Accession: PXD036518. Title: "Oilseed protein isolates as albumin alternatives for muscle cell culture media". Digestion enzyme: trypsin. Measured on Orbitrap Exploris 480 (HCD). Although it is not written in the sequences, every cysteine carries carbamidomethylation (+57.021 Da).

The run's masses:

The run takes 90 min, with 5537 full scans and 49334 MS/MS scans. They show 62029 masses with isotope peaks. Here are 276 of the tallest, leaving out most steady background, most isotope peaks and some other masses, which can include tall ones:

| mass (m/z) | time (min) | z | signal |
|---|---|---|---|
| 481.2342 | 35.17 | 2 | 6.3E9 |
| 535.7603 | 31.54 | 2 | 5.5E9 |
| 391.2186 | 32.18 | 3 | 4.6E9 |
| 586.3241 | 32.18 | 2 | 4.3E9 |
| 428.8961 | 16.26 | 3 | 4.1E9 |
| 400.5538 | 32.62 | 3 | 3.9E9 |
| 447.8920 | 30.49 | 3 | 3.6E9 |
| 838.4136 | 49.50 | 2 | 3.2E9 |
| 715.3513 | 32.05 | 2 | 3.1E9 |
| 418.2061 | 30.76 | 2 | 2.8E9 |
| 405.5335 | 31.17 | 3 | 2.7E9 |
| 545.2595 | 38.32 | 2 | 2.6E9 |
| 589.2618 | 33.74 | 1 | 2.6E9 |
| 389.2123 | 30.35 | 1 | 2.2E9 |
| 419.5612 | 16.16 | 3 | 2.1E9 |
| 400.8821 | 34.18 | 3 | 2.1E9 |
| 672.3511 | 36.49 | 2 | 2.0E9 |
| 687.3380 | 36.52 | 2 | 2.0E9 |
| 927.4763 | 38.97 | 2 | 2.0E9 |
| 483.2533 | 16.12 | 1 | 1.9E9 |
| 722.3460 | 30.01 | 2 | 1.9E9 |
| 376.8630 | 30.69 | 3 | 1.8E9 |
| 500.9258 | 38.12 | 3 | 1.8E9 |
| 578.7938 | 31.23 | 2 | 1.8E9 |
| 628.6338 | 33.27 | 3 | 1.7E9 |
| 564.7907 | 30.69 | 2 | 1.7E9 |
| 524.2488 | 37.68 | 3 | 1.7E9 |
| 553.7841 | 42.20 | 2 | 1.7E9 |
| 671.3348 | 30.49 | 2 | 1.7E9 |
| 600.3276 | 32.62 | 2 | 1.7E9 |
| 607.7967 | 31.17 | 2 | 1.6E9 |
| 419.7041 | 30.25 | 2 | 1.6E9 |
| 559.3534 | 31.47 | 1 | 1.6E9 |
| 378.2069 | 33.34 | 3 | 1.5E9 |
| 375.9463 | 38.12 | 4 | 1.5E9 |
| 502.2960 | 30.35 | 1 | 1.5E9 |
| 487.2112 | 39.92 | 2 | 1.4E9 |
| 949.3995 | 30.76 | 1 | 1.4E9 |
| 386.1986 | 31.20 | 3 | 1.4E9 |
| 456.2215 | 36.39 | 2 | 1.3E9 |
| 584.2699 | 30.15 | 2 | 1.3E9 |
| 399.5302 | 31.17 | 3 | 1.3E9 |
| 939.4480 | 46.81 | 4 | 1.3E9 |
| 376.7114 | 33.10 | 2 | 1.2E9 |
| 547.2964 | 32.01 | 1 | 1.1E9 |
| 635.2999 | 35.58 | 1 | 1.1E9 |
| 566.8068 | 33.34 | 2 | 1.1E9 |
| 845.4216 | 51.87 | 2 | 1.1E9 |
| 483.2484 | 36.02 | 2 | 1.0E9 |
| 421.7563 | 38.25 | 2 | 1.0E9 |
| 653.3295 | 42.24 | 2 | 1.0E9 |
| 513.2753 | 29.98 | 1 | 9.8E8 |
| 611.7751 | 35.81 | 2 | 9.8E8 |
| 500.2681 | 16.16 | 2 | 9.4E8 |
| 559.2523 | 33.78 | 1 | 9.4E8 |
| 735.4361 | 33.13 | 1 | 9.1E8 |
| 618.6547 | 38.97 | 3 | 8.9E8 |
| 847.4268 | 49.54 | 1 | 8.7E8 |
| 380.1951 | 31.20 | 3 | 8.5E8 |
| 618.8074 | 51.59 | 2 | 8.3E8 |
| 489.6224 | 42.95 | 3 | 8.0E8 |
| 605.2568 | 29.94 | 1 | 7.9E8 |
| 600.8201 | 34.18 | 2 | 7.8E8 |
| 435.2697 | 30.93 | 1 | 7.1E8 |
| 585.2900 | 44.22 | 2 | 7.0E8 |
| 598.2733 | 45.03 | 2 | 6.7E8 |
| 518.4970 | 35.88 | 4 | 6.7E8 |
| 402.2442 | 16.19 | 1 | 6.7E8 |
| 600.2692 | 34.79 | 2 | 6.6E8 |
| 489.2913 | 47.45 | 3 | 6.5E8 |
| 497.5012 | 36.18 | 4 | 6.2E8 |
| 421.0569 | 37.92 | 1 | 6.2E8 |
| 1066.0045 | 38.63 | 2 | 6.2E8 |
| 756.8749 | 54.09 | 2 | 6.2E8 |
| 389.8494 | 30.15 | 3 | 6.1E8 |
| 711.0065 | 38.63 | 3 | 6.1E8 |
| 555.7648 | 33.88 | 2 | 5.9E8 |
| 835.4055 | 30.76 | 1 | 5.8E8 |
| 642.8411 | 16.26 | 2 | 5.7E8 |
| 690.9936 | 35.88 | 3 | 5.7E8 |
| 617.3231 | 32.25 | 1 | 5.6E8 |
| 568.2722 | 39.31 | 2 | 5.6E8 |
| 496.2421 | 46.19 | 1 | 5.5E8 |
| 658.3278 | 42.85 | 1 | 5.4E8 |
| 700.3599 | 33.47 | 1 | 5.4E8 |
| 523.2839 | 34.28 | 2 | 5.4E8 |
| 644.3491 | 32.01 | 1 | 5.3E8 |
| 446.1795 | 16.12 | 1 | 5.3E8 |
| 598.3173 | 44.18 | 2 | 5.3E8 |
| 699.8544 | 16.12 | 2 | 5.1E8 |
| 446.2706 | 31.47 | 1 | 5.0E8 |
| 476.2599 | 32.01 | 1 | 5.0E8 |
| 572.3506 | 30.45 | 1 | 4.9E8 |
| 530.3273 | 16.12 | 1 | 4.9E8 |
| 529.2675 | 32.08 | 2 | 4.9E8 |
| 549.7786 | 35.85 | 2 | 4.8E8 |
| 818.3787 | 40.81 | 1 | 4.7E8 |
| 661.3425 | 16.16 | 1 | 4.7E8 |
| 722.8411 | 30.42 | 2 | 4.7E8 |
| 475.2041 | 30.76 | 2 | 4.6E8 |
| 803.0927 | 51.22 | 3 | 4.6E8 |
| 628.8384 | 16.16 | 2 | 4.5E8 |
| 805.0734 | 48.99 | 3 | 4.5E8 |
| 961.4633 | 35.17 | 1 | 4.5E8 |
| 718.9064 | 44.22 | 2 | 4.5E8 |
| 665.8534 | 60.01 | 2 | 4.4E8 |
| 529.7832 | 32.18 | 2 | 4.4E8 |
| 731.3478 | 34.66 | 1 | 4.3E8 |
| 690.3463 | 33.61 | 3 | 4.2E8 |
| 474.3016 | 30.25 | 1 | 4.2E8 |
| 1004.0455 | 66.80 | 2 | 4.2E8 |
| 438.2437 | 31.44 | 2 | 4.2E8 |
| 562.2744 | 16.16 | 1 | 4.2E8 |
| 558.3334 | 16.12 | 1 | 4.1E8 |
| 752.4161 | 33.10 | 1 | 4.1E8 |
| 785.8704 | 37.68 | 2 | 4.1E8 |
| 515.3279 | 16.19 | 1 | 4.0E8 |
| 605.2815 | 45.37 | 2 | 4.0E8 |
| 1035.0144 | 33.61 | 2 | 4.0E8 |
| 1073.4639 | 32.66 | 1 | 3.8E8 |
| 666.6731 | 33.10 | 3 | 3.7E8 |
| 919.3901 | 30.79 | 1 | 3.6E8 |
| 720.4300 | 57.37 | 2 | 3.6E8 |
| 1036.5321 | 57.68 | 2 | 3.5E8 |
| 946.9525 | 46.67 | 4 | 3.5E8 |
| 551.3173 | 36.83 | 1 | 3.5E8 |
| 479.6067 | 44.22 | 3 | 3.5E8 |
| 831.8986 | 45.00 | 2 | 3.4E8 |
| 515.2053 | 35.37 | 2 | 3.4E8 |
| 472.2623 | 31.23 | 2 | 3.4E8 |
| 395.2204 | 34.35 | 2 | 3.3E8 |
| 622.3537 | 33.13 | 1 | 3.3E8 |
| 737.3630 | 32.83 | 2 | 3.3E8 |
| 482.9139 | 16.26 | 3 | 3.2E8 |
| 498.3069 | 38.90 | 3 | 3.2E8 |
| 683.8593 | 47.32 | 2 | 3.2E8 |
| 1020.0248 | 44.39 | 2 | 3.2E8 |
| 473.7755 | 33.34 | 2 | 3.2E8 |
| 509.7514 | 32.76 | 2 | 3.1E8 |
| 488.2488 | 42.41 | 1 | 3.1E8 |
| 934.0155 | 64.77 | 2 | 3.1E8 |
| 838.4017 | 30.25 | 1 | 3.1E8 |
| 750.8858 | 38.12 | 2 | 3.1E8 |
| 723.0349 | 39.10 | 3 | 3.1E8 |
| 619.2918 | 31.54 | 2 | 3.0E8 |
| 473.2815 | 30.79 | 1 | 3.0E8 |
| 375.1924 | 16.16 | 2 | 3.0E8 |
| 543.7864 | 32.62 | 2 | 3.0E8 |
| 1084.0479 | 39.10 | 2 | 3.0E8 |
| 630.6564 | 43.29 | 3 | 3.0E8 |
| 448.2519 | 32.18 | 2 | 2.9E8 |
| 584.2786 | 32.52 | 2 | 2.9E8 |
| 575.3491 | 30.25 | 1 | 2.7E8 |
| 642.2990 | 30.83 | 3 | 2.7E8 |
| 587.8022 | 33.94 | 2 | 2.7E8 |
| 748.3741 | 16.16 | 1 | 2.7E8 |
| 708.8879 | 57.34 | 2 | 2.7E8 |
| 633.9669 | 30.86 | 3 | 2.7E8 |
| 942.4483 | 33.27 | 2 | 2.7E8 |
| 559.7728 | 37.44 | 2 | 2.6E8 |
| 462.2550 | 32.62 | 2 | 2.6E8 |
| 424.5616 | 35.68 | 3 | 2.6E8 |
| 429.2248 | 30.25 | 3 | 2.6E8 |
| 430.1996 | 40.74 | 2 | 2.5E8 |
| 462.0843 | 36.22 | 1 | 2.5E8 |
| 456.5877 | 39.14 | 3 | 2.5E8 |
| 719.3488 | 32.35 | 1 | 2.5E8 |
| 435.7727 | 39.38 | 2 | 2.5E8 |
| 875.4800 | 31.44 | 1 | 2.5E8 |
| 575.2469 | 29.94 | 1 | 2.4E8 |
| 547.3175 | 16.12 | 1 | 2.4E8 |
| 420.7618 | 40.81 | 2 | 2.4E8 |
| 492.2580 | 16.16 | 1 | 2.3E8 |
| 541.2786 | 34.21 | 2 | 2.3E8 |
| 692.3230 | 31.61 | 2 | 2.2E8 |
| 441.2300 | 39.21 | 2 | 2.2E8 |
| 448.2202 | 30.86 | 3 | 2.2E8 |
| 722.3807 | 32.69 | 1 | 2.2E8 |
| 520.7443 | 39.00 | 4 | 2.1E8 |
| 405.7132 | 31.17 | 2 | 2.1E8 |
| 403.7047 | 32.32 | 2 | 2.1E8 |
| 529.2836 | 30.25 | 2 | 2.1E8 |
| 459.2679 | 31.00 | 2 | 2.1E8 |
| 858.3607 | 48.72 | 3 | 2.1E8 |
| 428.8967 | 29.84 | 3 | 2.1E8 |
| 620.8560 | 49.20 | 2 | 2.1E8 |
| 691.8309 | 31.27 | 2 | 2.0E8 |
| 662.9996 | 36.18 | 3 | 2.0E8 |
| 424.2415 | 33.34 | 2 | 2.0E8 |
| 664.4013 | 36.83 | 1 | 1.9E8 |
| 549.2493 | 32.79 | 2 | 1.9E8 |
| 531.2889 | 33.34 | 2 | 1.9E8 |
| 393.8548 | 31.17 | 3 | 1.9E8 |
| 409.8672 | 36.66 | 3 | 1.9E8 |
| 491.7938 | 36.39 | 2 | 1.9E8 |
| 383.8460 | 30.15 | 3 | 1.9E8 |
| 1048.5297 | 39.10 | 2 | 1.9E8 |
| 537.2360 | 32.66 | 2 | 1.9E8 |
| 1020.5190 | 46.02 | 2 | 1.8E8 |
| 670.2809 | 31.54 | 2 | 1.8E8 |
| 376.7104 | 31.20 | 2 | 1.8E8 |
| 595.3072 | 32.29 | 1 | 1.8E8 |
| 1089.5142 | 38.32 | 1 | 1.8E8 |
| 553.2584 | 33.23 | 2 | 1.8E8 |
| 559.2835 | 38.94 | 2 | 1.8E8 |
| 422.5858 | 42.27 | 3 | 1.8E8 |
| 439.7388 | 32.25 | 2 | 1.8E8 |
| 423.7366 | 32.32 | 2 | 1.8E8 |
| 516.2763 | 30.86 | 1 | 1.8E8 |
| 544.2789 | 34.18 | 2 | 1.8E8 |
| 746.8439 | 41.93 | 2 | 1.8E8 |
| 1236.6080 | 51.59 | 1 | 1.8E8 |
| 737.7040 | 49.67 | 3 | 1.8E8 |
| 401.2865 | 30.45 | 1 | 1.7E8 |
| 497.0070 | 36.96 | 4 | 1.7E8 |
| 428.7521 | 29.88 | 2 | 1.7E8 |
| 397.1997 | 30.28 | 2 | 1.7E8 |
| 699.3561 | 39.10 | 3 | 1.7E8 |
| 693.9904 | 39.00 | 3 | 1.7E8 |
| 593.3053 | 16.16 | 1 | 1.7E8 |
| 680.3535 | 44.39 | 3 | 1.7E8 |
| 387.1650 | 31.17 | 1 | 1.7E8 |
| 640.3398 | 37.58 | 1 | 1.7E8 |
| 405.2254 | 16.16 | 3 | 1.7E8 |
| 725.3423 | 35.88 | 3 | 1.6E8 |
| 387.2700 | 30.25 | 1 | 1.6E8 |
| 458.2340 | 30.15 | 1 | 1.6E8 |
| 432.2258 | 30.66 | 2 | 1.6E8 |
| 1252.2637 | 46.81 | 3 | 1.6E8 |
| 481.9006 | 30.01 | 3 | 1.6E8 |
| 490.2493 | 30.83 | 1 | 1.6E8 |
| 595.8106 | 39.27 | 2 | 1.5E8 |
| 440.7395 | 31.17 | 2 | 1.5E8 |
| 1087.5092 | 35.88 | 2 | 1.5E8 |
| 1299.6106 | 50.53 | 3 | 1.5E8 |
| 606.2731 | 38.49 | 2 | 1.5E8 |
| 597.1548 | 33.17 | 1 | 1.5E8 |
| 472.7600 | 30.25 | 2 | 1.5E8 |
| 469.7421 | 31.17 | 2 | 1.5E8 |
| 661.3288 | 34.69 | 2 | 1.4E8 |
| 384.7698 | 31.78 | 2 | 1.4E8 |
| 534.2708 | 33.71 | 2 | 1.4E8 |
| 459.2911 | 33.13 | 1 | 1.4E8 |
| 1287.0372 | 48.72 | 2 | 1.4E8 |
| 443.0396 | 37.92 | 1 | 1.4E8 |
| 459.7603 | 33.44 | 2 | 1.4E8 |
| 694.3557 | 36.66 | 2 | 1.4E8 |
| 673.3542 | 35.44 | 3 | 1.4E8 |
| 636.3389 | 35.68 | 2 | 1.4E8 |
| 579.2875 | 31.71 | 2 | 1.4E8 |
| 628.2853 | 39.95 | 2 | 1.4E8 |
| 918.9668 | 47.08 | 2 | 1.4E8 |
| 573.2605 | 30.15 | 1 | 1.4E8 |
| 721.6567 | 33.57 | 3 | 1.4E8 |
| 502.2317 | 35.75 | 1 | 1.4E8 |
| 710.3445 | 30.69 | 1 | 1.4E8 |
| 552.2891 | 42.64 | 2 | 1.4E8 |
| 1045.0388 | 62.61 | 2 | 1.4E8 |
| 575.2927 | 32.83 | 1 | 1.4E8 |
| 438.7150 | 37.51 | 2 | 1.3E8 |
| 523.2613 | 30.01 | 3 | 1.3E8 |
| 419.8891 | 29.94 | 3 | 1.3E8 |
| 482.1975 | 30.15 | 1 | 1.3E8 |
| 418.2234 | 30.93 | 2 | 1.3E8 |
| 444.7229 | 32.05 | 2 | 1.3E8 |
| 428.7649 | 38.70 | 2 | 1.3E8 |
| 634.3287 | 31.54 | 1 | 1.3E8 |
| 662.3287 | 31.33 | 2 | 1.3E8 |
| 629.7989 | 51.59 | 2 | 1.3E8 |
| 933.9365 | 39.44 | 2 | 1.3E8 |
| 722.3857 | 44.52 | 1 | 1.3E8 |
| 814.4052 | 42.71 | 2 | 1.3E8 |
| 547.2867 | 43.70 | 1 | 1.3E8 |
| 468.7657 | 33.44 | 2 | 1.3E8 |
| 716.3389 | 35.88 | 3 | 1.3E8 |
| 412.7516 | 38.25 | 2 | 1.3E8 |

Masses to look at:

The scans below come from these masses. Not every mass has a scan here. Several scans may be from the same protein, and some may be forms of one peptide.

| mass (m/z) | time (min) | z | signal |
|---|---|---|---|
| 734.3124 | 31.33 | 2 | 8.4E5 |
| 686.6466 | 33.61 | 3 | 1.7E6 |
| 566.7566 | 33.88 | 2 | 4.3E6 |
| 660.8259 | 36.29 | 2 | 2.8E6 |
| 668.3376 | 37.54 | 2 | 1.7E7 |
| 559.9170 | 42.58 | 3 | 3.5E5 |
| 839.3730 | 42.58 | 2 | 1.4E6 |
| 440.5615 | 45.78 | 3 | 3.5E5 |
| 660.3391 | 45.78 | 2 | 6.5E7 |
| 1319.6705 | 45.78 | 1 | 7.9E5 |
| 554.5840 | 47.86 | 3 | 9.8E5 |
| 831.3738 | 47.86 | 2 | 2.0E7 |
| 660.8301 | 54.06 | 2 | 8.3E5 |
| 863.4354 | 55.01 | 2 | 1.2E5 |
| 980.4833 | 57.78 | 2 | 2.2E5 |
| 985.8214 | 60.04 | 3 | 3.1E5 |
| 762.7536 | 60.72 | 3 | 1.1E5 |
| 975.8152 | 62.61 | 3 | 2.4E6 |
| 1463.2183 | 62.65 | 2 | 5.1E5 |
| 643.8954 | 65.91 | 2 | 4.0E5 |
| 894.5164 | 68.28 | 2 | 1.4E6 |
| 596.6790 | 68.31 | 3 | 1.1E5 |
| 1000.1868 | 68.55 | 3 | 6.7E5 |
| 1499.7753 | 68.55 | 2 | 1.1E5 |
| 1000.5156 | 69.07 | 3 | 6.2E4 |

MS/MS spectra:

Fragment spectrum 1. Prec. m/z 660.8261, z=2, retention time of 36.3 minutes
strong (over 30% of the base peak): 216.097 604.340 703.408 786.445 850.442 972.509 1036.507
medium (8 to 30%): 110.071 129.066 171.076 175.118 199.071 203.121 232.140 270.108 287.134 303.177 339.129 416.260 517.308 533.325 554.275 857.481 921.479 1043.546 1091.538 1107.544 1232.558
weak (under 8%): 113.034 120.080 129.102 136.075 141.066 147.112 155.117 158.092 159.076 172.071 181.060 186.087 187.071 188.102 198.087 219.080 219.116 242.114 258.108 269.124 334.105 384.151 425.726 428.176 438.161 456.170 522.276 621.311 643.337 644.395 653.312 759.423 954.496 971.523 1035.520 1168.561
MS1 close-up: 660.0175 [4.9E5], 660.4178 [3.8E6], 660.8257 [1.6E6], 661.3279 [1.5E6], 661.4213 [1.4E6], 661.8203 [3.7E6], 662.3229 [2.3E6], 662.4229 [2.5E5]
Ions assigned:
216.097 b2
604.340 y6
517.308 y5
287.134 b3
303.177 y3
232.140 y2
199.071 b2-NH3
416.260 y4
270.108 b3-NH3
175.118 y1
269.124 b3-H2O
158.092 y1-NH3
188.102 a2
456.170 b5-NH3
198.087 b2-H2O
258.108 AN(+0.98)A internal
384.151 b4-H2O
Peptide matches:
1. TNAN(+0.98)AMISTLAGR, 85%

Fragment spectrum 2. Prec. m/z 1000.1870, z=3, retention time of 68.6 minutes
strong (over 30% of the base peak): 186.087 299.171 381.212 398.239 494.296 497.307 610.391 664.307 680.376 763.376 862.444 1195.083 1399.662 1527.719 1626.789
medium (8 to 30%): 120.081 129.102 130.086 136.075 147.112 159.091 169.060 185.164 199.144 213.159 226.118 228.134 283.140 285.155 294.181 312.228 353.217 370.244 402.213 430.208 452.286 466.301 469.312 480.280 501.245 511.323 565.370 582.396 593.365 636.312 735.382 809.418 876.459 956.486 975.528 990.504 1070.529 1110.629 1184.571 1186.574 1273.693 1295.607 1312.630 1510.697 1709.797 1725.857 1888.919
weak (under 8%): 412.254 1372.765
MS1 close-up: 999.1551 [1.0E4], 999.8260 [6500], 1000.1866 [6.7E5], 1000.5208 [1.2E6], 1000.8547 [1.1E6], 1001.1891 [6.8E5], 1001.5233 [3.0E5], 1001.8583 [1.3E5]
Ions assigned:
299.171 b3
186.087 b2
381.212 y3
398.239 b4
497.307 b5
1399.662 y11
494.296 y4
664.307 PQGFAY internal
680.376 y5
610.391 b6
1626.789 y13
1527.719 y12
1195.083 y20²⁺
1184.571 y9
147.112 y1
501.245 PQGFA internal
294.181 y2
809.418 y6
213.159 LV internal
430.208 PQGF internal
312.228 LVV internal
370.244 a4
226.118 PQ internal
1510.697 y12-NH3
1186.574 y20-NH3²⁺
169.060 b2-NH3
1312.630 y10
136.075 immonium Y
469.312 a5
1070.529 y8
283.140 PQG internal
956.486 y7
1725.857 y14
480.280 b5-NH3
185.164 LV-CO internal
593.365 b6-NH3
130.086 y1-NH3
1273.693 b12
582.396 a6
199.144 VV internal
120.081 immonium F
129.102 y1-H2O
159.091 immonium W
1888.919 y15
228.134 VQ internal
1110.629 b11
1295.607 y10-NH3
1372.765 b13
Peptide matches:
1. GQLVVIPQGFAYVVQSQNNFEWISFK, 99%

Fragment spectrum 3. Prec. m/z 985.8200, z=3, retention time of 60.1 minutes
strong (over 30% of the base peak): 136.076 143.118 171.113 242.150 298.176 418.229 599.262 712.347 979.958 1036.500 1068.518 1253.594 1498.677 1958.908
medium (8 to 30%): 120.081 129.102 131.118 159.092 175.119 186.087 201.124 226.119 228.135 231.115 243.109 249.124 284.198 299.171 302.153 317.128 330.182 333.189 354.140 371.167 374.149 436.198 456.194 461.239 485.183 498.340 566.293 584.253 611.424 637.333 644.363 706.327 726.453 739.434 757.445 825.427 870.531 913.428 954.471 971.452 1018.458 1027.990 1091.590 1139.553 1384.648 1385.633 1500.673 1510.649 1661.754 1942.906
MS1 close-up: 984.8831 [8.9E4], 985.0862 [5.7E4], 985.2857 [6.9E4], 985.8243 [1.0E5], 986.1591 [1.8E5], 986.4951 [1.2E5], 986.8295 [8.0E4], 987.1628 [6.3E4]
Ions assigned:
979.958 y15²⁺
1958.908 y15
143.118 a2
1036.500 y16²⁺
298.176 PK(+72.02) internal
242.150 IQ internal
712.347 y5
1253.594 y10
171.113 b2
1068.518 y8
599.262 y4
1498.677 y12
136.076 immonium Y
1661.754 y13
1139.553 y9
175.119 y1
284.198 b3
825.427 y6
436.198 y3
971.452 y15-NH3²⁺
954.471 y7
374.149 GNAM internal
371.167 QGNA internal
1027.990 y16-NH3²⁺
637.333 b7-NH3
243.109 GNA internal
186.087 QG internal
461.239 PK(+72.02)Y internal
299.171 IQG internal
231.115 MV internal
302.153 AMV internal
566.293 b6-NH3
706.327 PK(+72.02)YNM internal
317.128 NAM internal
Peptide matches:
1. GIIQGNAMVLPK(+72.02)YNMNANEILYCTR, 65%

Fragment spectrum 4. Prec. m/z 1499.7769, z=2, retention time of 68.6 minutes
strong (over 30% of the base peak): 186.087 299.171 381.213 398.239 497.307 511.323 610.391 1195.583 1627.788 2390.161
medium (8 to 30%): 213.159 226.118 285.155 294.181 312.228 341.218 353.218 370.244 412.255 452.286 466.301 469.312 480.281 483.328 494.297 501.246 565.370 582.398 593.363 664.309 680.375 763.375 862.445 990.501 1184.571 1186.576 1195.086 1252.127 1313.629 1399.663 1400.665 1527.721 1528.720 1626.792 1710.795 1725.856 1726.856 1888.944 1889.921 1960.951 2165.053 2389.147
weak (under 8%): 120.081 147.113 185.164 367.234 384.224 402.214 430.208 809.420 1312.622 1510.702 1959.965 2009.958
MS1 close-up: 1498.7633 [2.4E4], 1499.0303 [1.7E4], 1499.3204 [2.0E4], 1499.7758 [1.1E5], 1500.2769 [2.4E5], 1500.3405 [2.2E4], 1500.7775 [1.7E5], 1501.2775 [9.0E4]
Same neutral mass as scan 2, at another charge and at about the same time. The peaks in common include scan 2's y6, y9, y10, y11, y12, y13, y14 and y20²⁺.
Ions assigned:
398.239 b4
497.307 b5
299.171 b3
186.087 b2
381.213 y3
610.391 b6
1627.788 y13 iso1
469.312 a5
1400.665 y11 iso1
1528.720 y12 iso1
494.297 y4
1626.792 y13
312.228 LVV internal
680.375 y5
480.281 b5-NH3
1399.663 y11
370.244 a4
1527.721 y12
1195.086 y20²⁺
1726.856 y14 iso1
664.309 PQGFAY internal
213.159 LV internal
582.398 a6
593.363 b6-NH3
226.118 PQ internal
501.246 PQGFA internal
1725.856 y14
2389.147 y20
1184.571 y9
1186.576 y20-NH3²⁺
294.181 y2
1313.629 y10 iso1
341.218 QLV internal
430.208 PQGF internal
147.113 y1
1312.622 y10
185.164 LV-CO internal
1510.702 y12-NH3
1959.965 y16
120.081 immonium F
809.420 y6
Peptide matches:
1. GQLVVIPQGFAYVVQSQNNFEWISFK, 99%

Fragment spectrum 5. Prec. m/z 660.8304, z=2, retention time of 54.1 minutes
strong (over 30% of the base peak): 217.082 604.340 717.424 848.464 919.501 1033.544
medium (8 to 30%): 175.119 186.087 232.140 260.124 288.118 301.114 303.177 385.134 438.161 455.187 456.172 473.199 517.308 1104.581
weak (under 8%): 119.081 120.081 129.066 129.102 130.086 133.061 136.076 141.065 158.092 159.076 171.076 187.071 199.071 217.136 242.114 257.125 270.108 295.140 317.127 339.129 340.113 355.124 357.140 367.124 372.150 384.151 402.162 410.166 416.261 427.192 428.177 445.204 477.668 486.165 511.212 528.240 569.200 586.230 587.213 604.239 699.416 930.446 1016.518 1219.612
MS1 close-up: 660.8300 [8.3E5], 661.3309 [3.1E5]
Same precursor as scan 1, but 18 min later. A modification may sit on another residue here, which would move the fragments between the two sites. Recurring here: scan 1's y1, y2, y3, y4, y5 and y6.
Ions assigned:
848.464 y8
717.424 y7
604.340 y6
1033.544 y10
919.501 y9
217.082 b2
385.134 b4-NH3
456.172 b5-NH3
517.308 y5
288.118 b3
455.187 b5-H2O
1104.581 y11
303.177 y3
175.119 y1
232.140 y2
186.087 AN internal
473.199 b5
301.114 N(+0.98)AN internal
260.124 a3
372.150 N(+0.98)ANA internal
416.261 y4
384.151 b4-H2O
402.162 b4
586.230 b6-H2O
317.127 NAM internal
158.092 y1-NH3
270.108 b3-H2O
199.071 b2-H2O
1016.518 y10-NH3
159.076 N(+0.98)A-CO internal
604.239 b6
1219.612 y12
129.066 AG internal
257.125 ANA internal
187.071 N(+0.98)A internal
445.204 a5
587.213 b6-NH3
699.416 y7-H2O
Peptide matches:
1. TN(+0.98)ANAMISTLAGR, 99%

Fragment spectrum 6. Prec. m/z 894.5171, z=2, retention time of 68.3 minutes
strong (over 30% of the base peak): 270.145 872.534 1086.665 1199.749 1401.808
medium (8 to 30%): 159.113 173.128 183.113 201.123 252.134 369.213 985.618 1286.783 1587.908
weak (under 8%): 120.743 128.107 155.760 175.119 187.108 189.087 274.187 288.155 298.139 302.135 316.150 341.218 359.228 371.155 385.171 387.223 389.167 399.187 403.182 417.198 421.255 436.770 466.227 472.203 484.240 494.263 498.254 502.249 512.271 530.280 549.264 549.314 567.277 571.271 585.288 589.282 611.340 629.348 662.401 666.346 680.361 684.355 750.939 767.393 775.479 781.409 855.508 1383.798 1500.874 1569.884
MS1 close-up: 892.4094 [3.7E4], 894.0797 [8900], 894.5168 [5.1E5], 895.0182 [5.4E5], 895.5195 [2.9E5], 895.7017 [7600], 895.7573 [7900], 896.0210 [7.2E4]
Ions assigned:
872.534 y7
1401.808 y12
1086.665 y9
270.145 b3-H2O
1199.749 y10
985.618 y8
1286.783 y11
201.123 b2
369.213 b4-H2O
173.128 a2
1587.908 y14
159.113 SV-CO internal
183.113 b2-H2O
288.155 b3
549.314 y4
662.401 y5
1500.874 y13
175.119 y1
421.255 y3
359.228 a4
1383.798 y12-H2O
187.108 SV internal
302.135 SVN(+0.98) internal
298.139 N(+0.98)SL-H2O internal
750.939 y13²⁺
484.240 b5-H2O
403.182 TSVN(+0.98) internal
684.355 b7-H2O
855.508 y7-NH3
775.479 y6
571.271 b6-H2O
274.187 y2
387.223 b4
189.087 TS internal
316.150 N(+0.98)SL internal
417.198 N(+0.98)SLT internal
502.249 b5
589.282 b6
1569.884 y14-H2O
389.167 SVN(+0.98)S internal
Peptide matches:
1. VTSVN(+0.98)SLTLPILQFVR, 99%

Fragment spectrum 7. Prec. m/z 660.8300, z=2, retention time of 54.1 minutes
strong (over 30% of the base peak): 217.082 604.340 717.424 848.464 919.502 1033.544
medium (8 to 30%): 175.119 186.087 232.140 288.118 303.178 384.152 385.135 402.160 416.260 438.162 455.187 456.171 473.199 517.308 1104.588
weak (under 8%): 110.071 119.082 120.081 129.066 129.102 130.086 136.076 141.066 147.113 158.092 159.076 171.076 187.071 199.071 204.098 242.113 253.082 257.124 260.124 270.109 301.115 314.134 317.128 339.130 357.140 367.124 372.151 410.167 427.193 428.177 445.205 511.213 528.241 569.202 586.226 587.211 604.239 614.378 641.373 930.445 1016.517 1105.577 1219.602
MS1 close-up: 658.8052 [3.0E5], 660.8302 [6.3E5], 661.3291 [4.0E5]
Same precursor as scan 5 and at about the same time. Recurring here: that scan's y5, y6, y7, y8, y9, y10, y11 and y12.
Ions assigned:
848.464 y8
717.424 y7
604.340 y6
1033.544 y10
919.502 y9
217.082 b2
385.135 b4-NH3
288.118 b3
456.171 b5-NH3
517.308 y5
1104.588 y11
455.187 b5-H2O
303.178 y3
186.087 AN internal
473.199 b5
384.152 b4-H2O
416.260 y4
175.119 y1
232.140 y2
402.160 b4
159.076 N(+0.98)A-CO internal
586.226 b6-H2O
372.151 N(+0.98)ANA internal
260.124 a3
301.115 N(+0.98)AN internal
158.092 y1-NH3
1016.517 y10-NH3
199.071 b2-H2O
317.128 NAM internal
270.109 b3-H2O
1219.602 y12
604.239 b6
445.205 a5
257.124 ANA internal
129.066 AG internal
587.211 b6-NH3
187.071 N(+0.98)A internal
Peptide matches:
1. TN(+0.98)ANAMISTLAGR, 99%

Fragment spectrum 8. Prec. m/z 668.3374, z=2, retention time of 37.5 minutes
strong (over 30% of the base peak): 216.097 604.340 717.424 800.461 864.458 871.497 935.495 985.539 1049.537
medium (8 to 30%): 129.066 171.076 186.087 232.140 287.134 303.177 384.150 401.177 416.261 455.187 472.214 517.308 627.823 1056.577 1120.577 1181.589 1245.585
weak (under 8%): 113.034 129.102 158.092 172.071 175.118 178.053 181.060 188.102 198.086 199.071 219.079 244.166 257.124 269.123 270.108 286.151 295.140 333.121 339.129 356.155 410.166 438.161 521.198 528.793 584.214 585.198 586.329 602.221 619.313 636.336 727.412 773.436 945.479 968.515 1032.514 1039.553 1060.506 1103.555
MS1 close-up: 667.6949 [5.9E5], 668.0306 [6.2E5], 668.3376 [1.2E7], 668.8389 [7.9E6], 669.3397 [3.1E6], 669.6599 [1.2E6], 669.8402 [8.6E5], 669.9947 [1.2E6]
Relative to scan 5, this peptide measures about 15.01 Da heavier. Shared peaks include that scan's y1, y2, y3, y4, y5, y6 and y7.
Ions assigned:
604.340 y6
216.097 b2
717.424 y7
864.458 y8
871.497 y9-CH4SO
985.539 y10-CH4SO
800.461 y8-CH4SO
935.495 y9
1049.537 y10
287.134 b3
1120.577 y11
1056.577 y11-CH4SO
303.177 y3
517.308 y5
232.140 y2
129.066 AG internal
455.187 b5-NH3
416.261 y4
186.087 NA internal
472.214 b5
401.177 b4
384.150 b4-NH3
199.071 b2-NH3
188.102 a2
158.092 y1-NH3
175.118 y1
270.108 b3-NH3
602.221 b6-NH3
257.124 ANA internal
269.123 b3-H2O
1032.514 y10-NH3
219.079 AM(+15.99) internal
198.086 b2-H2O
333.121 NAM(+15.99) internal
636.336 precursor-CH4SO²⁺
1103.555 y11-NH3
586.329 y6-H2O
286.151 y3-NH3
Peptide matches:
1. TNANAM(+15.99)ISTLAGR, 99%

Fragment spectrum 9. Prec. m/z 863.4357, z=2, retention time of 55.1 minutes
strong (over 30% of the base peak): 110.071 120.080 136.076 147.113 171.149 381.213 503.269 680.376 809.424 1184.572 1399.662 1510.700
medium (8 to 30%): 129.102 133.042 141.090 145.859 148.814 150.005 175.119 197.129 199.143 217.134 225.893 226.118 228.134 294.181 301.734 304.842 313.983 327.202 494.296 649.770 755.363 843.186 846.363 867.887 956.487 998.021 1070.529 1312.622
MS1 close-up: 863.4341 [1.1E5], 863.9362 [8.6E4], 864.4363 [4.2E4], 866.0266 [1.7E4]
Compared with scan 2, the neutral mass is about 1272.68 Da lighter. Recurring here: that scan's y4, y5, y6, y7, y8, y9, y10 and y11.
Ions assigned:
381.213 y3
171.149 a2
120.080 immonium F
1399.662 y11
1184.572 y9
1510.700 y12-NH3
147.113 y1
680.376 y5
809.424 y6
1070.529 y8
129.102 y1-H2O
494.296 y4
199.143 b2
327.202 b3
1312.622 y10
228.134 VQ internal
956.487 y7
294.181 y2
755.363 y12-H2O²⁺
Peptide matches:
1. VVQSQNNFEWISFK, 99%

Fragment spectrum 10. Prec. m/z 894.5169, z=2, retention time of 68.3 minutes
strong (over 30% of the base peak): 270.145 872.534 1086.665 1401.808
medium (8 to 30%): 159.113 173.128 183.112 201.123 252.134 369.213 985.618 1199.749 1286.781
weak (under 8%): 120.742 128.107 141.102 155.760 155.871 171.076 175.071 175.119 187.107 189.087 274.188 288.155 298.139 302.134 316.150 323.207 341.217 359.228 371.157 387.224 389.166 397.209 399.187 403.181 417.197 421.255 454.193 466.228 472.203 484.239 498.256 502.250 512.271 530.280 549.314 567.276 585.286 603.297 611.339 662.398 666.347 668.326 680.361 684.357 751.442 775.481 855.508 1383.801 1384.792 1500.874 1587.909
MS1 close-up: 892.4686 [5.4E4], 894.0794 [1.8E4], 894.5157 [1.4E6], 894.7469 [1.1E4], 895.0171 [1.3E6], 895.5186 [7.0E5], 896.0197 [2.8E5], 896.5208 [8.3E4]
The same precursor as scan 6 and at about the same time. Shared peaks include that scan's y7, y8, y9, y10, y11, y12, y13 and y14.
Ions assigned:
872.534 y7
1401.808 y12
270.145 b3-H2O
1086.665 y9
1199.749 y10
985.618 y8
1286.781 y11
201.123 b2
159.113 SV-CO internal
369.213 b4-H2O
173.128 a2
183.112 b2-H2O
1587.909 y14
662.398 y5
288.155 b3
549.314 y4
175.119 y1
187.107 SV internal
421.255 y3
1500.874 y13
359.228 a4
302.134 SVN(+0.98) internal
1384.792 y12-NH3
403.181 TSVN(+0.98) internal
484.239 b5-H2O
855.508 y7-NH3
1383.801 y12-H2O
298.139 N(+0.98)SL-H2O internal
417.197 N(+0.98)SLT internal
387.224 b4
775.481 y6
189.087 TS internal
171.076 TS-H2O internal
316.150 N(+0.98)SL internal
389.166 SVN(+0.98)S internal
502.250 b5
684.357 b7-H2O
274.188 y2
Peptide matches:
1. VTSVN(+0.98)SLTLPILQFVR, 99%

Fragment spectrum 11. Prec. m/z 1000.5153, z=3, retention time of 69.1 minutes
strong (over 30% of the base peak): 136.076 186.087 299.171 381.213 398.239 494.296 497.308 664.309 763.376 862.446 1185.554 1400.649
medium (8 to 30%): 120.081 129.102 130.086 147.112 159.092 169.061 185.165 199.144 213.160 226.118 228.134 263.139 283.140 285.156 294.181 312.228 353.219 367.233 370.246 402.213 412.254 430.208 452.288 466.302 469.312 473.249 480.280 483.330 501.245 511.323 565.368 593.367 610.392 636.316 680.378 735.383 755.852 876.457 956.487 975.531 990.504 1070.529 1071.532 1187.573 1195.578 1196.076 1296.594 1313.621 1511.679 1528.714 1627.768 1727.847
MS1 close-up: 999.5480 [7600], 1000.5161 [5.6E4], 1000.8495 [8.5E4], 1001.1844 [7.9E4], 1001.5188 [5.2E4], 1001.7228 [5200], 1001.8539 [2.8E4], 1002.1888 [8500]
Against scan 4, this peptide measures about 0.98 Da heavier. Shared peaks include that scan's b4, b5, b6, y1, y2, y3, y4 and y5. Shifted by that mass: that scan's y9 to 1185.554, y10 to 1313.621, y11 to 1400.649, y12 to 1528.714, y13 to 1627.768.
Ions assigned:
186.087 b2
299.171 b3
381.213 y3
398.239 b4
497.308 b5
1400.649 y11
1185.554 y9
664.309 PQGFAY internal
494.296 y4
136.076 immonium Y
1511.679 y12-NH3
1196.076 y20²⁺ iso1
501.245 PQGFA internal
680.378 y5
147.112 y1
1528.714 y12
610.392 b6
1627.768 y13
226.118 PQ internal
370.246 a4
1071.532 y8 iso1
169.061 b2-NH3
430.208 PQGF internal
213.160 LV internal
1070.529 y8
469.312 a5
283.140 PQG internal
294.181 y2
185.165 LV-CO internal
312.228 LVV internal
159.092 immonium W
956.487 y7
120.081 immonium F
1195.578 y20²⁺
480.280 b5-NH3
130.086 y1-NH3
199.144 VV internal
1313.621 y10
593.367 b6-NH3
228.134 VQ internal
755.852 y12-H2O²⁺
1296.594 y10-NH3
129.102 y1-H2O
263.139 YV internal
Peptide matches:
1. GQLVVIPQGFAYVVQSQN(+0.98)NFEWISFK, 80%
2. GQLVVIPQGFAYVVQSQNN(+0.98)FEWISFK, 20%
The peaks do not settle the modification site.

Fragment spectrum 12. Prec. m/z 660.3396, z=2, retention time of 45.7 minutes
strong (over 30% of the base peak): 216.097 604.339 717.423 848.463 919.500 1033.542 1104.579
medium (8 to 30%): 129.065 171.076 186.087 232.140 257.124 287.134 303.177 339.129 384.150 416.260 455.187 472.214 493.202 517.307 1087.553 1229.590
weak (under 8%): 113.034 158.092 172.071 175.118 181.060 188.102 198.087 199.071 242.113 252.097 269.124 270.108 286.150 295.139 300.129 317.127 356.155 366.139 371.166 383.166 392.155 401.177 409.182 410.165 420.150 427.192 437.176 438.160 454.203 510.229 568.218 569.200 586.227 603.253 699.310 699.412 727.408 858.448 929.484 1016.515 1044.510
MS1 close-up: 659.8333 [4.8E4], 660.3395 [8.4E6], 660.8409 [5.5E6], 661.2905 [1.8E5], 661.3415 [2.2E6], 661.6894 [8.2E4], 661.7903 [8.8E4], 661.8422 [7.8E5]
Compared with scan 1, this peptide measures about 0.97 Da lighter. Recurring here: scan 1's b2, b3, y1, y2, y3, y4, y5 and y6.
Ions assigned:
848.463 y8
717.423 y7
604.339 y6
216.097 b2
1033.542 y10
919.500 y9
1104.579 y11
287.134 b3
455.187 b5-NH3
472.214 b5
186.087 NA internal
517.307 y5
129.065 AG internal
303.177 y3
384.150 b4-NH3
232.140 y2
257.124 ANA internal
416.260 y4
1087.553 y11-NH3
158.092 y1-NH3
1016.515 y10-NH3
175.118 y1
188.102 a2
401.177 b4
586.227 b6-NH3
269.124 b3-H2O
199.071 b2-NH3
198.087 b2-H2O
270.108 b3-NH3
371.166 NANA internal
603.253 b6
454.203 b5-H2O
286.150 y3-NH3
300.129 NAN internal
317.127 NAM internal
699.310 b7-NH3
383.166 b4-H2O
699.412 y7-H2O
Peptide matches:
1. TNANAMISTLAGR, 99%

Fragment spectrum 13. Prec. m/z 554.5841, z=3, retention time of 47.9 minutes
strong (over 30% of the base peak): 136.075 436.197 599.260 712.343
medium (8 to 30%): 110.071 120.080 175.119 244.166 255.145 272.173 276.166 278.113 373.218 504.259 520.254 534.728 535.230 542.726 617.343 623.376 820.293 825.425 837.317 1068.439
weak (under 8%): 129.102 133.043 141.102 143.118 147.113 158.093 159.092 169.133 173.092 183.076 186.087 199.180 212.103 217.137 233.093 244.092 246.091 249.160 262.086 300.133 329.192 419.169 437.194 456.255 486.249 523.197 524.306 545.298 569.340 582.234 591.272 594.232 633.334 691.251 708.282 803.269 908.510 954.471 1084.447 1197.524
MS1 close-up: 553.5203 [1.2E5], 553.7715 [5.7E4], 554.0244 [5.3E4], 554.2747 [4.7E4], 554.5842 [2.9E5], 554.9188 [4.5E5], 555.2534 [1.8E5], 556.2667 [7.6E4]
Ions assigned:
712.343 y5
599.260 y4
136.075 immonium Y
436.197 y3
175.119 y1
825.425 y6
837.317 b7
278.113 b2
820.293 b7-NH3
276.166 y2
708.282 b6
594.232 b5
244.092 NE internal
419.169 y3-NH3
523.197 b4
300.133 y4²⁺
158.093 y1-NH3
246.091 NM internal
186.087 NA internal
582.234 y4-NH3
954.471 y7
262.086 CT internal
133.043 immonium C(cam)
691.251 b6-NH3
Peptide matches:
1. YNMNANEILYCTR, 99%

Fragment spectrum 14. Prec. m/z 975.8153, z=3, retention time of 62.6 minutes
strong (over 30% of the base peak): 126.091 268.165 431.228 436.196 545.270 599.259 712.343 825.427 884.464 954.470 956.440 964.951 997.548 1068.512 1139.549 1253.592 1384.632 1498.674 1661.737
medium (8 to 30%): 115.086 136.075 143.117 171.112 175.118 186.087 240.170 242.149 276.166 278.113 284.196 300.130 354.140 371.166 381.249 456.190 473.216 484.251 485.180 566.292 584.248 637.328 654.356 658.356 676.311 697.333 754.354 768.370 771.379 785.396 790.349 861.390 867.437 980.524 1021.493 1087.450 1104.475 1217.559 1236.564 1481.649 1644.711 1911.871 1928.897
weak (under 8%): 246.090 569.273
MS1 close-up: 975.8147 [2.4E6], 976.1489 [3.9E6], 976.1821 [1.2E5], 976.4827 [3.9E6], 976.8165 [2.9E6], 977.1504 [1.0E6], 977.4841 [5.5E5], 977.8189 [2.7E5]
Relative to scan 13, this peptide measures about 1263.69 Da heavier. The peaks in common include scan 13's y1, y2, y3, y4, y4²⁺, y5, y6 and y7.
Ions assigned:
712.343 y5
599.259 y4
268.165 PK(+42.01) internal
1253.592 y10
964.951 y15²⁺
436.196 y3
1068.512 y8
1139.549 y9
825.427 y6
126.091 immonium K(ac)-NH3
1498.674 y12
1661.737 y13
545.270 PK(+42.01)YN internal
1384.632 y11
884.464 b9
431.228 PK(+42.01)Y internal
954.470 y7
997.548 b10
956.440 y15-NH3²⁺
242.149 IQ internal
136.075 immonium Y
867.437 b9-NH3
1021.493 y16²⁺
143.117 a2
240.170 PK(+42.01)-CO internal
676.311 PK(+42.01)YNM internal
1928.897 y15
276.166 y2
654.356 b7
637.328 b7-NH3
175.118 y1
381.249 LPK(+42.01) internal
980.524 b10-NH3
284.196 b3
171.112 b2
785.396 b8
768.370 b8-NH3
790.349 PK(+42.01)YNMN internal
1481.649 y12-NH3
1644.711 y13-NH3
566.292 b6-NH3
1236.564 y10-NH3
278.113 YN internal
300.130 y4²⁺
371.166 QGNA internal
1911.871 y15-NH3
186.087 QG internal
246.090 NM internal
Peptide matches:
1. GIIQGNAMVLPK(+42.01)YNMNANEILYCTR, 90%

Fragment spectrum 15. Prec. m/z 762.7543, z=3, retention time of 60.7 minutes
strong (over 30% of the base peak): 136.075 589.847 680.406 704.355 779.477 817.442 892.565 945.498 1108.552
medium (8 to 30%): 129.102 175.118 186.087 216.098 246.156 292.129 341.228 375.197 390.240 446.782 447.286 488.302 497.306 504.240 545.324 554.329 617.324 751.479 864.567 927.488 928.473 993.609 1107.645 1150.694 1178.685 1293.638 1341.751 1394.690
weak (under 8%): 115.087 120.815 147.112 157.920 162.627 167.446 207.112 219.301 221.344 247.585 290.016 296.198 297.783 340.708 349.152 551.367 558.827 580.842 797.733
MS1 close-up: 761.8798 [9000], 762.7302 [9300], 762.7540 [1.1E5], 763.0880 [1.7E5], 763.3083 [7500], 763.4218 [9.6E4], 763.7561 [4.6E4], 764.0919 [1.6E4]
Ions assigned:
704.355 y6
817.442 y7
680.406 b6
779.477 b7
589.847 b11²⁺
945.498 y8
136.075 immonium Y
1108.552 y9
892.565 b8
1178.685 b11
488.302 b9-H2O²⁺
504.240 y4
617.324 y5
246.156 y2
1293.638 y11
993.609 b9
1341.751 b12
292.129 YQ internal
928.473 y8-NH3
497.306 b9²⁺
1394.690 y12
545.324 b10-H2O²⁺
390.240 b7²⁺
375.197 y3
1107.645 b10
341.228 b3
864.567 a8
216.098 TN internal
186.087 NA internal
446.782 b8²⁺
927.488 y8-H2O
175.118 y1
1150.694 a11
751.479 a7
554.329 b10²⁺
580.842 b11-H2O²⁺
551.367 b5
340.708 b6²⁺
349.152 NAY internal
Peptide matches:
1. RALPLEVLTNAYQISLEEAR, 99%

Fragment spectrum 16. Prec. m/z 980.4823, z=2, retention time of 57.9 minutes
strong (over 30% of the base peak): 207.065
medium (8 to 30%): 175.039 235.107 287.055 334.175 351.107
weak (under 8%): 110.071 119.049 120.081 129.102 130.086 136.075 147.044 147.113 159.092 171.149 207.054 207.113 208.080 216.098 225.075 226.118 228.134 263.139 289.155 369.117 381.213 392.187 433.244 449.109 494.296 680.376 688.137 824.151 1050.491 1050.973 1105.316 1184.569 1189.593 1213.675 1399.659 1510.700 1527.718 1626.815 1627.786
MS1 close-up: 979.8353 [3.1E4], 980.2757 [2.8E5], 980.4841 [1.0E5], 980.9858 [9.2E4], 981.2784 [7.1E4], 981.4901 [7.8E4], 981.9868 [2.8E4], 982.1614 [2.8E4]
Against scan 9, this peptide measures about 234.09 Da heavier. Shared peaks include that scan's y1, y3, y4, y5, y9 and y11. Shifted by that mass: that scan's b2 to 433.244 (b4 here).
Ions assigned:
235.107 b2
334.175 b3
381.213 y3
1399.659 y11
207.113 a2
1510.700 y12-NH3
136.075 immonium Y
1184.569 y9
433.244 b4
680.376 y5
159.092 immonium W
120.081 immonium F
147.113 y1
1527.718 y12
494.296 y4
129.102 y1-H2O
130.086 y1-NH3
Peptide matches:
1. AYVVQSQNNFEWISFK, 99%

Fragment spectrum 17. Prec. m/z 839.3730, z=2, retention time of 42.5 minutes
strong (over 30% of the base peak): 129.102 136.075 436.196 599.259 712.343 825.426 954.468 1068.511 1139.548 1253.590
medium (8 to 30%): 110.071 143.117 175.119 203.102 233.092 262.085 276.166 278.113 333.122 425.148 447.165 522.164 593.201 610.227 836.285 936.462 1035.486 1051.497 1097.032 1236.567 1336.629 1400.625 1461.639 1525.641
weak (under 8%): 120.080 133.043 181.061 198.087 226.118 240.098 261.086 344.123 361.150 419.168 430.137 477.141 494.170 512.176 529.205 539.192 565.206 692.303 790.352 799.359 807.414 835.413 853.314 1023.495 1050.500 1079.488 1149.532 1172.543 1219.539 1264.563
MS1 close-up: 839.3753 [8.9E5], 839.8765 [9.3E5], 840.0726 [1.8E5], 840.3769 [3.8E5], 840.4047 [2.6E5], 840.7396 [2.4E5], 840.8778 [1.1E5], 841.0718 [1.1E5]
Against scan 13, the neutral mass is about 16.00 Da heavier. Recurring here: that scan's b2, y1, y2, y3, y4, y5, y6 and y7. Moved by the same mass: that scan's b4 to 539.192, b5 to 610.227, b7 to 853.314.
Ions assigned:
1068.511 y8
712.343 y5
599.259 y4
136.075 immonium Y
1253.590 y10
825.426 y6
436.196 y3
1139.548 y9
954.468 y7
278.113 b2
262.085 NM(+15.99) internal
175.119 y1
425.148 b3
276.166 y2
1336.629 y11-CH4SO
610.227 b5
836.285 b7-NH3
1236.567 y10-NH3
1400.625 y11
593.201 b5-NH3
447.165 NM(+15.99)NA internal
333.122 M(+15.99)NA internal
936.462 y7-H2O
522.164 b4-NH3
361.150 b3-CH4SO
419.168 y3-NH3
261.086 b2-NH3
807.414 y6-H2O
1050.500 y8-H2O
133.043 immonium C(cam)
1079.488 b9
539.192 b4
853.314 b7
692.303 y11-NH3²⁺
Peptide matches:
1. YNM(+15.99)NANEILYCTR, 99%

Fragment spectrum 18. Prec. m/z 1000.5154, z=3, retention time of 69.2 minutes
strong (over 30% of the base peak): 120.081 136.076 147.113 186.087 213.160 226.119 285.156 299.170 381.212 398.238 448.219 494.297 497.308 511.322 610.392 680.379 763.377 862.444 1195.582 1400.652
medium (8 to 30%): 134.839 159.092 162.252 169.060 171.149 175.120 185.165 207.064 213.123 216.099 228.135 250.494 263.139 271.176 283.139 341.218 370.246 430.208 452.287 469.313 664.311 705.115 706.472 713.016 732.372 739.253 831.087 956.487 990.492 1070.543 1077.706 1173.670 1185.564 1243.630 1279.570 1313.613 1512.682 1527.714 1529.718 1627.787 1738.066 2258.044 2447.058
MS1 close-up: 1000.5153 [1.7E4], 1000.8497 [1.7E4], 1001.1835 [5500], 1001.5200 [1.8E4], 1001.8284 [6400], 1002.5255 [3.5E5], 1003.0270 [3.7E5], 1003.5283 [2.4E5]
Compared with scan 4, the neutral mass is about 0.99 Da heavier. The peaks in common include that scan's b3, b4, b5, b6, y1, y3, y4 and y5. Moved by the same mass, divided by the ion's charge: scan 4's y9 to 1185.564, y10 to 1313.613, y11 to 1400.652, y13 to 1627.787, y20²⁺ to 1195.582.
Ions assigned:
299.170 b3
186.087 b2
398.238 b4
497.308 b5
226.119 PQ internal
381.212 y3
1400.652 y11
680.379 y5
120.081 immonium F
136.076 immonium Y
494.297 y4
1195.582 y20²⁺
147.113 y1
610.392 b6
213.160 LV internal
1627.787 y13
169.060 b2-NH3
185.165 LV-CO internal
228.135 VQ internal
664.311 PQGFAY internal
283.139 PQG internal
1185.564 y9
469.313 a5
159.092 immonium W
430.208 PQGF internal
341.218 QLV internal
956.487 y7
263.139 YV internal
370.246 a4
1070.543 y8
271.176 a3
1313.613 y10
216.099 QS internal
Peptide matches:
1. GQLVVIPQGFAYVVQSQN(+0.98)NFEWISFK, 80%
2. GQLVVIPQGFAYVVQSQNN(+0.98)FEWISFK, 15%
The peaks do not settle the modification site.

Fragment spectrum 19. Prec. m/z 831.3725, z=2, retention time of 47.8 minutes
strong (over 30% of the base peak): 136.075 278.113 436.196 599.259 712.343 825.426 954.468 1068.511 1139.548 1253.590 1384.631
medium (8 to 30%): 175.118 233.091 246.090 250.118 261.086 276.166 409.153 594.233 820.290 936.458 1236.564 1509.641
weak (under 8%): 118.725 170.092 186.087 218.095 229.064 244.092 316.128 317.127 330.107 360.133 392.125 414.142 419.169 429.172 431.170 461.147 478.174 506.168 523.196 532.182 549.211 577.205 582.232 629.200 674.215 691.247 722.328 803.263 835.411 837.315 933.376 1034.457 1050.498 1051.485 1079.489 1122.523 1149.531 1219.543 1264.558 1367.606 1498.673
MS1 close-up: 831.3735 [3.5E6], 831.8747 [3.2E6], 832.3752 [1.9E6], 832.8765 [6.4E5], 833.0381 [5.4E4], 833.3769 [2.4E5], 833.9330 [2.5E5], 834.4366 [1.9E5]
Same neutral mass as scan 13, in a different charge state and at about the same time. Shared peaks include scan 13's b7, y1, y2, y3, y4, y5, y6 and y7.
Ions assigned:
136.075 immonium Y
278.113 b2
712.343 y5
1068.511 y8
1253.590 y10
599.259 y4
1139.548 y9
825.426 y6
1384.631 y11
954.468 y7
436.196 y3
246.090 NM internal
261.086 b2-NH3
1236.564 y10-NH3
276.166 y2
250.118 a2
594.233 b5
175.118 y1
409.153 b3
820.290 b7-NH3
936.458 y7-H2O
1367.606 y11-NH3
1051.485 y8-NH3
506.168 b4-NH3
218.095 NM-CO internal
431.170 NMNA internal
577.205 b5-NH3
523.196 b4
317.127 MNA internal
1498.673 y12
392.125 b3-NH3
360.133 NMN internal
1122.523 y9-NH3
419.169 y3-NH3
837.315 b7
186.087 NA internal
582.232 y4-NH3
691.247 b6-NH3
429.172 NANE internal
1050.498 y8-H2O
933.376 b8-NH3
244.092 NE internal
Peptide matches:
1. YNMNANEILYCTR, 99%

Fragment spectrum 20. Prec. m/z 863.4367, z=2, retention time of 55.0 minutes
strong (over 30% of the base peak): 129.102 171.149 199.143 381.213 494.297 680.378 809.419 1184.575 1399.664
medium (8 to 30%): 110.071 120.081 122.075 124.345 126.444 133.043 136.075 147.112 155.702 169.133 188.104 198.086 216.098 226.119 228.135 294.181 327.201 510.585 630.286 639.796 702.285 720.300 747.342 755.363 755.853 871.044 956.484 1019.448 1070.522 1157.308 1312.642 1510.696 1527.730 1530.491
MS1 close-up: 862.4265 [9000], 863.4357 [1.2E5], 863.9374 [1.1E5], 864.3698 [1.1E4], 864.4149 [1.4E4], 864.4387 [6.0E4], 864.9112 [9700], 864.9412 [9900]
Same precursor as scan 9 and at about the same time. The peaks in common include scan 9's y4, y5, y6, y7, y8, y9, y10 and y11.
Ions assigned:
381.213 y3
171.149 a2
1399.664 y11
199.143 b2
494.297 y4
809.419 y6
680.378 y5
1184.575 y9
129.102 y1-H2O
1070.522 y8
956.484 y7
147.112 y1
120.081 immonium F
755.363 y12-H2O²⁺
327.201 b3
755.853 y12-NH3²⁺
216.098 QS internal
1312.642 y10
1510.696 y12-NH3
1527.730 y12
228.135 VQ internal
188.104 QS-CO internal
198.086 QS-H2O internal
294.181 y2
Peptide matches:
1. VVQSQNNFEWISFK, 99%

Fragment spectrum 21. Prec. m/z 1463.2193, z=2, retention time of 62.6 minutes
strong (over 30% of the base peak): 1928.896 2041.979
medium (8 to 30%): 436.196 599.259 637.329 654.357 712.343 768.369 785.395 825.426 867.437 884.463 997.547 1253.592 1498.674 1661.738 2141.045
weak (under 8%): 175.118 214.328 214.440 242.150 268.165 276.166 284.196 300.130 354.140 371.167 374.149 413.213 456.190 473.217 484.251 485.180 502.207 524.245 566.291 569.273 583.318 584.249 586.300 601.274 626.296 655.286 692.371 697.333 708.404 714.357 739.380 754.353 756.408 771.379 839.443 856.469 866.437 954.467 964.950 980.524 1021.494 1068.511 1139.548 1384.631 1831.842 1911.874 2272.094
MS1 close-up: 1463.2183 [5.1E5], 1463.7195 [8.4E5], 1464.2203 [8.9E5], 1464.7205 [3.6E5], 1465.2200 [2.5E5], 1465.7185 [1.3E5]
The same neutral mass as scan 14, in a different charge state and at about the same time. The peaks in common include that scan's y9, y10, y11, y12, y13, y15, y15²⁺ and y16²⁺.
Ions assigned:
1928.896 y15
2041.979 y16
884.463 b9
712.343 y5
867.437 b9-NH3
637.329 b7-NH3
1498.674 y12
599.259 y4
654.357 b7
1661.738 y13
436.196 y3
768.369 b8-NH3
997.547 b10
2141.045 y17
1253.592 y10
785.395 b8
825.426 y6
1384.631 y11
1068.511 y8
1911.874 y15-NH3
964.950 y15²⁺
242.150 IQ internal
1139.548 y9
980.524 b10-NH3
371.167 QGNA internal
566.291 b6-NH3
175.118 y1
954.467 y7
276.166 y2
284.196 b3
856.469 a9
1021.494 y16²⁺
2272.094 y18
300.130 QGN internal
413.213 IQGN internal
1831.842 y14
268.165 PK(+42.01) internal
583.318 b6
374.149 GNAM internal
Peptide matches:
1. GIIQGNAMVLPK(+42.01)YNMNANEILYCTR, 90%

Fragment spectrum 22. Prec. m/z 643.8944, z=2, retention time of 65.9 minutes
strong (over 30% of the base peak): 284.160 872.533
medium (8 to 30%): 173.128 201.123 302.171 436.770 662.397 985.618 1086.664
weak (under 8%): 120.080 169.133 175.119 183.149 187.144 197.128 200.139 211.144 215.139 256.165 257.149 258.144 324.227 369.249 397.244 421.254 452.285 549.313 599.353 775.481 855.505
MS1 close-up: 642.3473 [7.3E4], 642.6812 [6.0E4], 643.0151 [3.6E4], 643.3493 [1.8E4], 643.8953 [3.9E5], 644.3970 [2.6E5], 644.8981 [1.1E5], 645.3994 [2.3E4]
Compared with scan 10, this peptide measures about 501.24 Da lighter. Recurring here: that scan's y1, y3, y4, y5, y6, y7, y8 and y9.
Ions assigned:
872.533 y7
284.160 b3-H2O
173.128 a2
302.171 b3
201.123 b2
1086.664 y9
436.770 y7²⁺
662.397 y5
985.618 y8
187.144 LT-CO internal
183.149 LP-CO internal
775.481 y6
549.313 y4
397.244 b4-H2O
211.144 LP internal
175.119 y1
855.505 y7-NH3
215.139 LT internal
324.227 LPI internal
197.128 LT-H2O internal
452.285 PILQ internal
599.353 PILQF internal
421.254 y3
120.080 immonium F
Peptide matches:
1. SLTLPILQFVR, 99%

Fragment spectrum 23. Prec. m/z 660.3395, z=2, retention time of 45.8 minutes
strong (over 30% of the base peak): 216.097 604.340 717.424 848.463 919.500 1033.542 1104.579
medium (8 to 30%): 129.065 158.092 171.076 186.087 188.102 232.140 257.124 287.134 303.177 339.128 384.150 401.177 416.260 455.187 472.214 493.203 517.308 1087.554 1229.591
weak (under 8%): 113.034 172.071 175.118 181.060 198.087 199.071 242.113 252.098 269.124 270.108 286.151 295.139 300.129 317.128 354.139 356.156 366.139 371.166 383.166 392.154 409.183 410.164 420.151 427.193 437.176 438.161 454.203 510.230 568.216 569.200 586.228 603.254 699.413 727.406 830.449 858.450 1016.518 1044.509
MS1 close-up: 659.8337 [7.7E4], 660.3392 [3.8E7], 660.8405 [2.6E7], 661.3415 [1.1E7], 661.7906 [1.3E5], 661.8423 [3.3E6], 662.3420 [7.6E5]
The same precursor as scan 12 and at about the same time. Recurring here: scan 12's y4, y5, y6, y7, y8, y9, y10 and y11.
Ions assigned:
848.463 y8
604.340 y6
717.424 y7
216.097 b2
1033.542 y10
919.500 y9
1104.579 y11
287.134 b3
472.214 b5
455.187 b5-NH3
186.087 NA internal
129.065 AG internal
517.308 y5
303.177 y3
384.150 b4-NH3
232.140 y2
257.124 ANA internal
416.260 y4
1087.554 y11-NH3
401.177 b4
188.102 a2
158.092 y1-NH3
175.118 y1
269.124 b3-H2O
1016.518 y10-NH3
586.228 b6-NH3
199.071 b2-NH3
371.166 NANA internal
454.203 b5-H2O
270.108 b3-NH3
286.151 y3-NH3
603.254 b6
198.087 b2-H2O
300.129 NAN internal
383.166 b4-H2O
317.128 NAM internal
830.449 y8-H2O
699.413 y7-H2O
Peptide matches:
1. TNANAMISTLAGR, 99%

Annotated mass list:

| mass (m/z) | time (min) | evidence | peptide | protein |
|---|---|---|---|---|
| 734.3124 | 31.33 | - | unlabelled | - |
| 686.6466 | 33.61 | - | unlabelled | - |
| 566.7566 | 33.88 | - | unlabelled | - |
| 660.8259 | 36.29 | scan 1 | TNAN(+0.98)AMISTLAGR | 11S globulin (A0A078FMU9) |
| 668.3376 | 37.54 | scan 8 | TNANAM(+15.99)ISTLAGR | 11S globulin (A0A078FMU9) |
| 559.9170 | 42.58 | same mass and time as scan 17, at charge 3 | YNM(+15.99)NANEILYCTR | 11S globulin (A0A078FMU9) |
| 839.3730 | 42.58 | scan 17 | YNM(+15.99)NANEILYCTR | 11S globulin (A0A078FMU9) |
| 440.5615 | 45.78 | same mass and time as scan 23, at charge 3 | TNANAMISTLAGR | 11S globulin (A0A078FMU9) |
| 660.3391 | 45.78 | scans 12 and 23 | TNANAMISTLAGR | 11S globulin (A0A078FMU9) |
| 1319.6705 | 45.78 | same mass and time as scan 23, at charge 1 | TNANAMISTLAGR | 11S globulin (A0A078FMU9) |
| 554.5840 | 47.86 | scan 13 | YNMNANEILYCTR | 11S globulin (A0A078FMU9) |
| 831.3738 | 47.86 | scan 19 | YNMNANEILYCTR | 11S globulin (A0A078FMU9) |
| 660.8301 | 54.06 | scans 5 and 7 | TN(+0.98)ANAMISTLAGR | 11S globulin (A0A078FMU9) |
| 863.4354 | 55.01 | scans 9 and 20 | VVQSQNNFEWISFK | 11S globulin (A0A078FMU9) |
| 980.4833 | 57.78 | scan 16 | AYVVQSQNNFEWISFK | 11S globulin (A0A078FMU9) |
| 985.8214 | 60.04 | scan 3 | GIIQGNAMVLPK(+72.02)YNMNANEILYCTR (uncertain) | 11S globulin (A0A078FMU9), if the peptide is right |
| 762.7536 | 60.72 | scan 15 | RALPLEVLTNAYQISLEEAR | 11S globulin (A0A078FMU9) |
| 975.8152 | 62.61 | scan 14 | GIIQGNAMVLPK(+42.01)YNMNANEILYCTR | 11S globulin (A0A078FMU9) |
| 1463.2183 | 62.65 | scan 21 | GIIQGNAMVLPK(+42.01)YNMNANEILYCTR | 11S globulin (A0A078FMU9) |
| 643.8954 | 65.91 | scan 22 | SLTLPILQFVR | 11S globulin (A0A078FMU9) |
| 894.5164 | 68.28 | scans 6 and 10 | VTSVN(+0.98)SLTLPILQFVR | 11S globulin (A0A078FMU9) |
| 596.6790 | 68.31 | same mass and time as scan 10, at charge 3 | VTSVN(+0.98)SLTLPILQFVR | 11S globulin (A0A078FMU9) |
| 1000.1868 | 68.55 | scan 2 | GQLVVIPQGFAYVVQSQNNFEWISFK | 11S globulin (A0A078FMU9) |
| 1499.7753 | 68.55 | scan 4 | GQLVVIPQGFAYVVQSQNNFEWISFK | 11S globulin (A0A078FMU9) |
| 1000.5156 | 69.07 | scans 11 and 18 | GQLVVIPQGFAYVVQSQN(+0.98)NFEWISFK (site uncertain) | 11S globulin (A0A078FMU9) |

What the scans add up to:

- Scans 1, 2, 4, 5, 6, 7, 8, 9, 10, 11, 12, 13, 14, 15, 16, 17, 18, 19, 20, 21, 22 and 23: 9 peptides of 11S globulin (BnaA08g13680D, A0A078FMU9). These scans cover residues 335-350, 356-380, 403-441 and 446-465 of its 493 residues. Scan 3 may belong here too.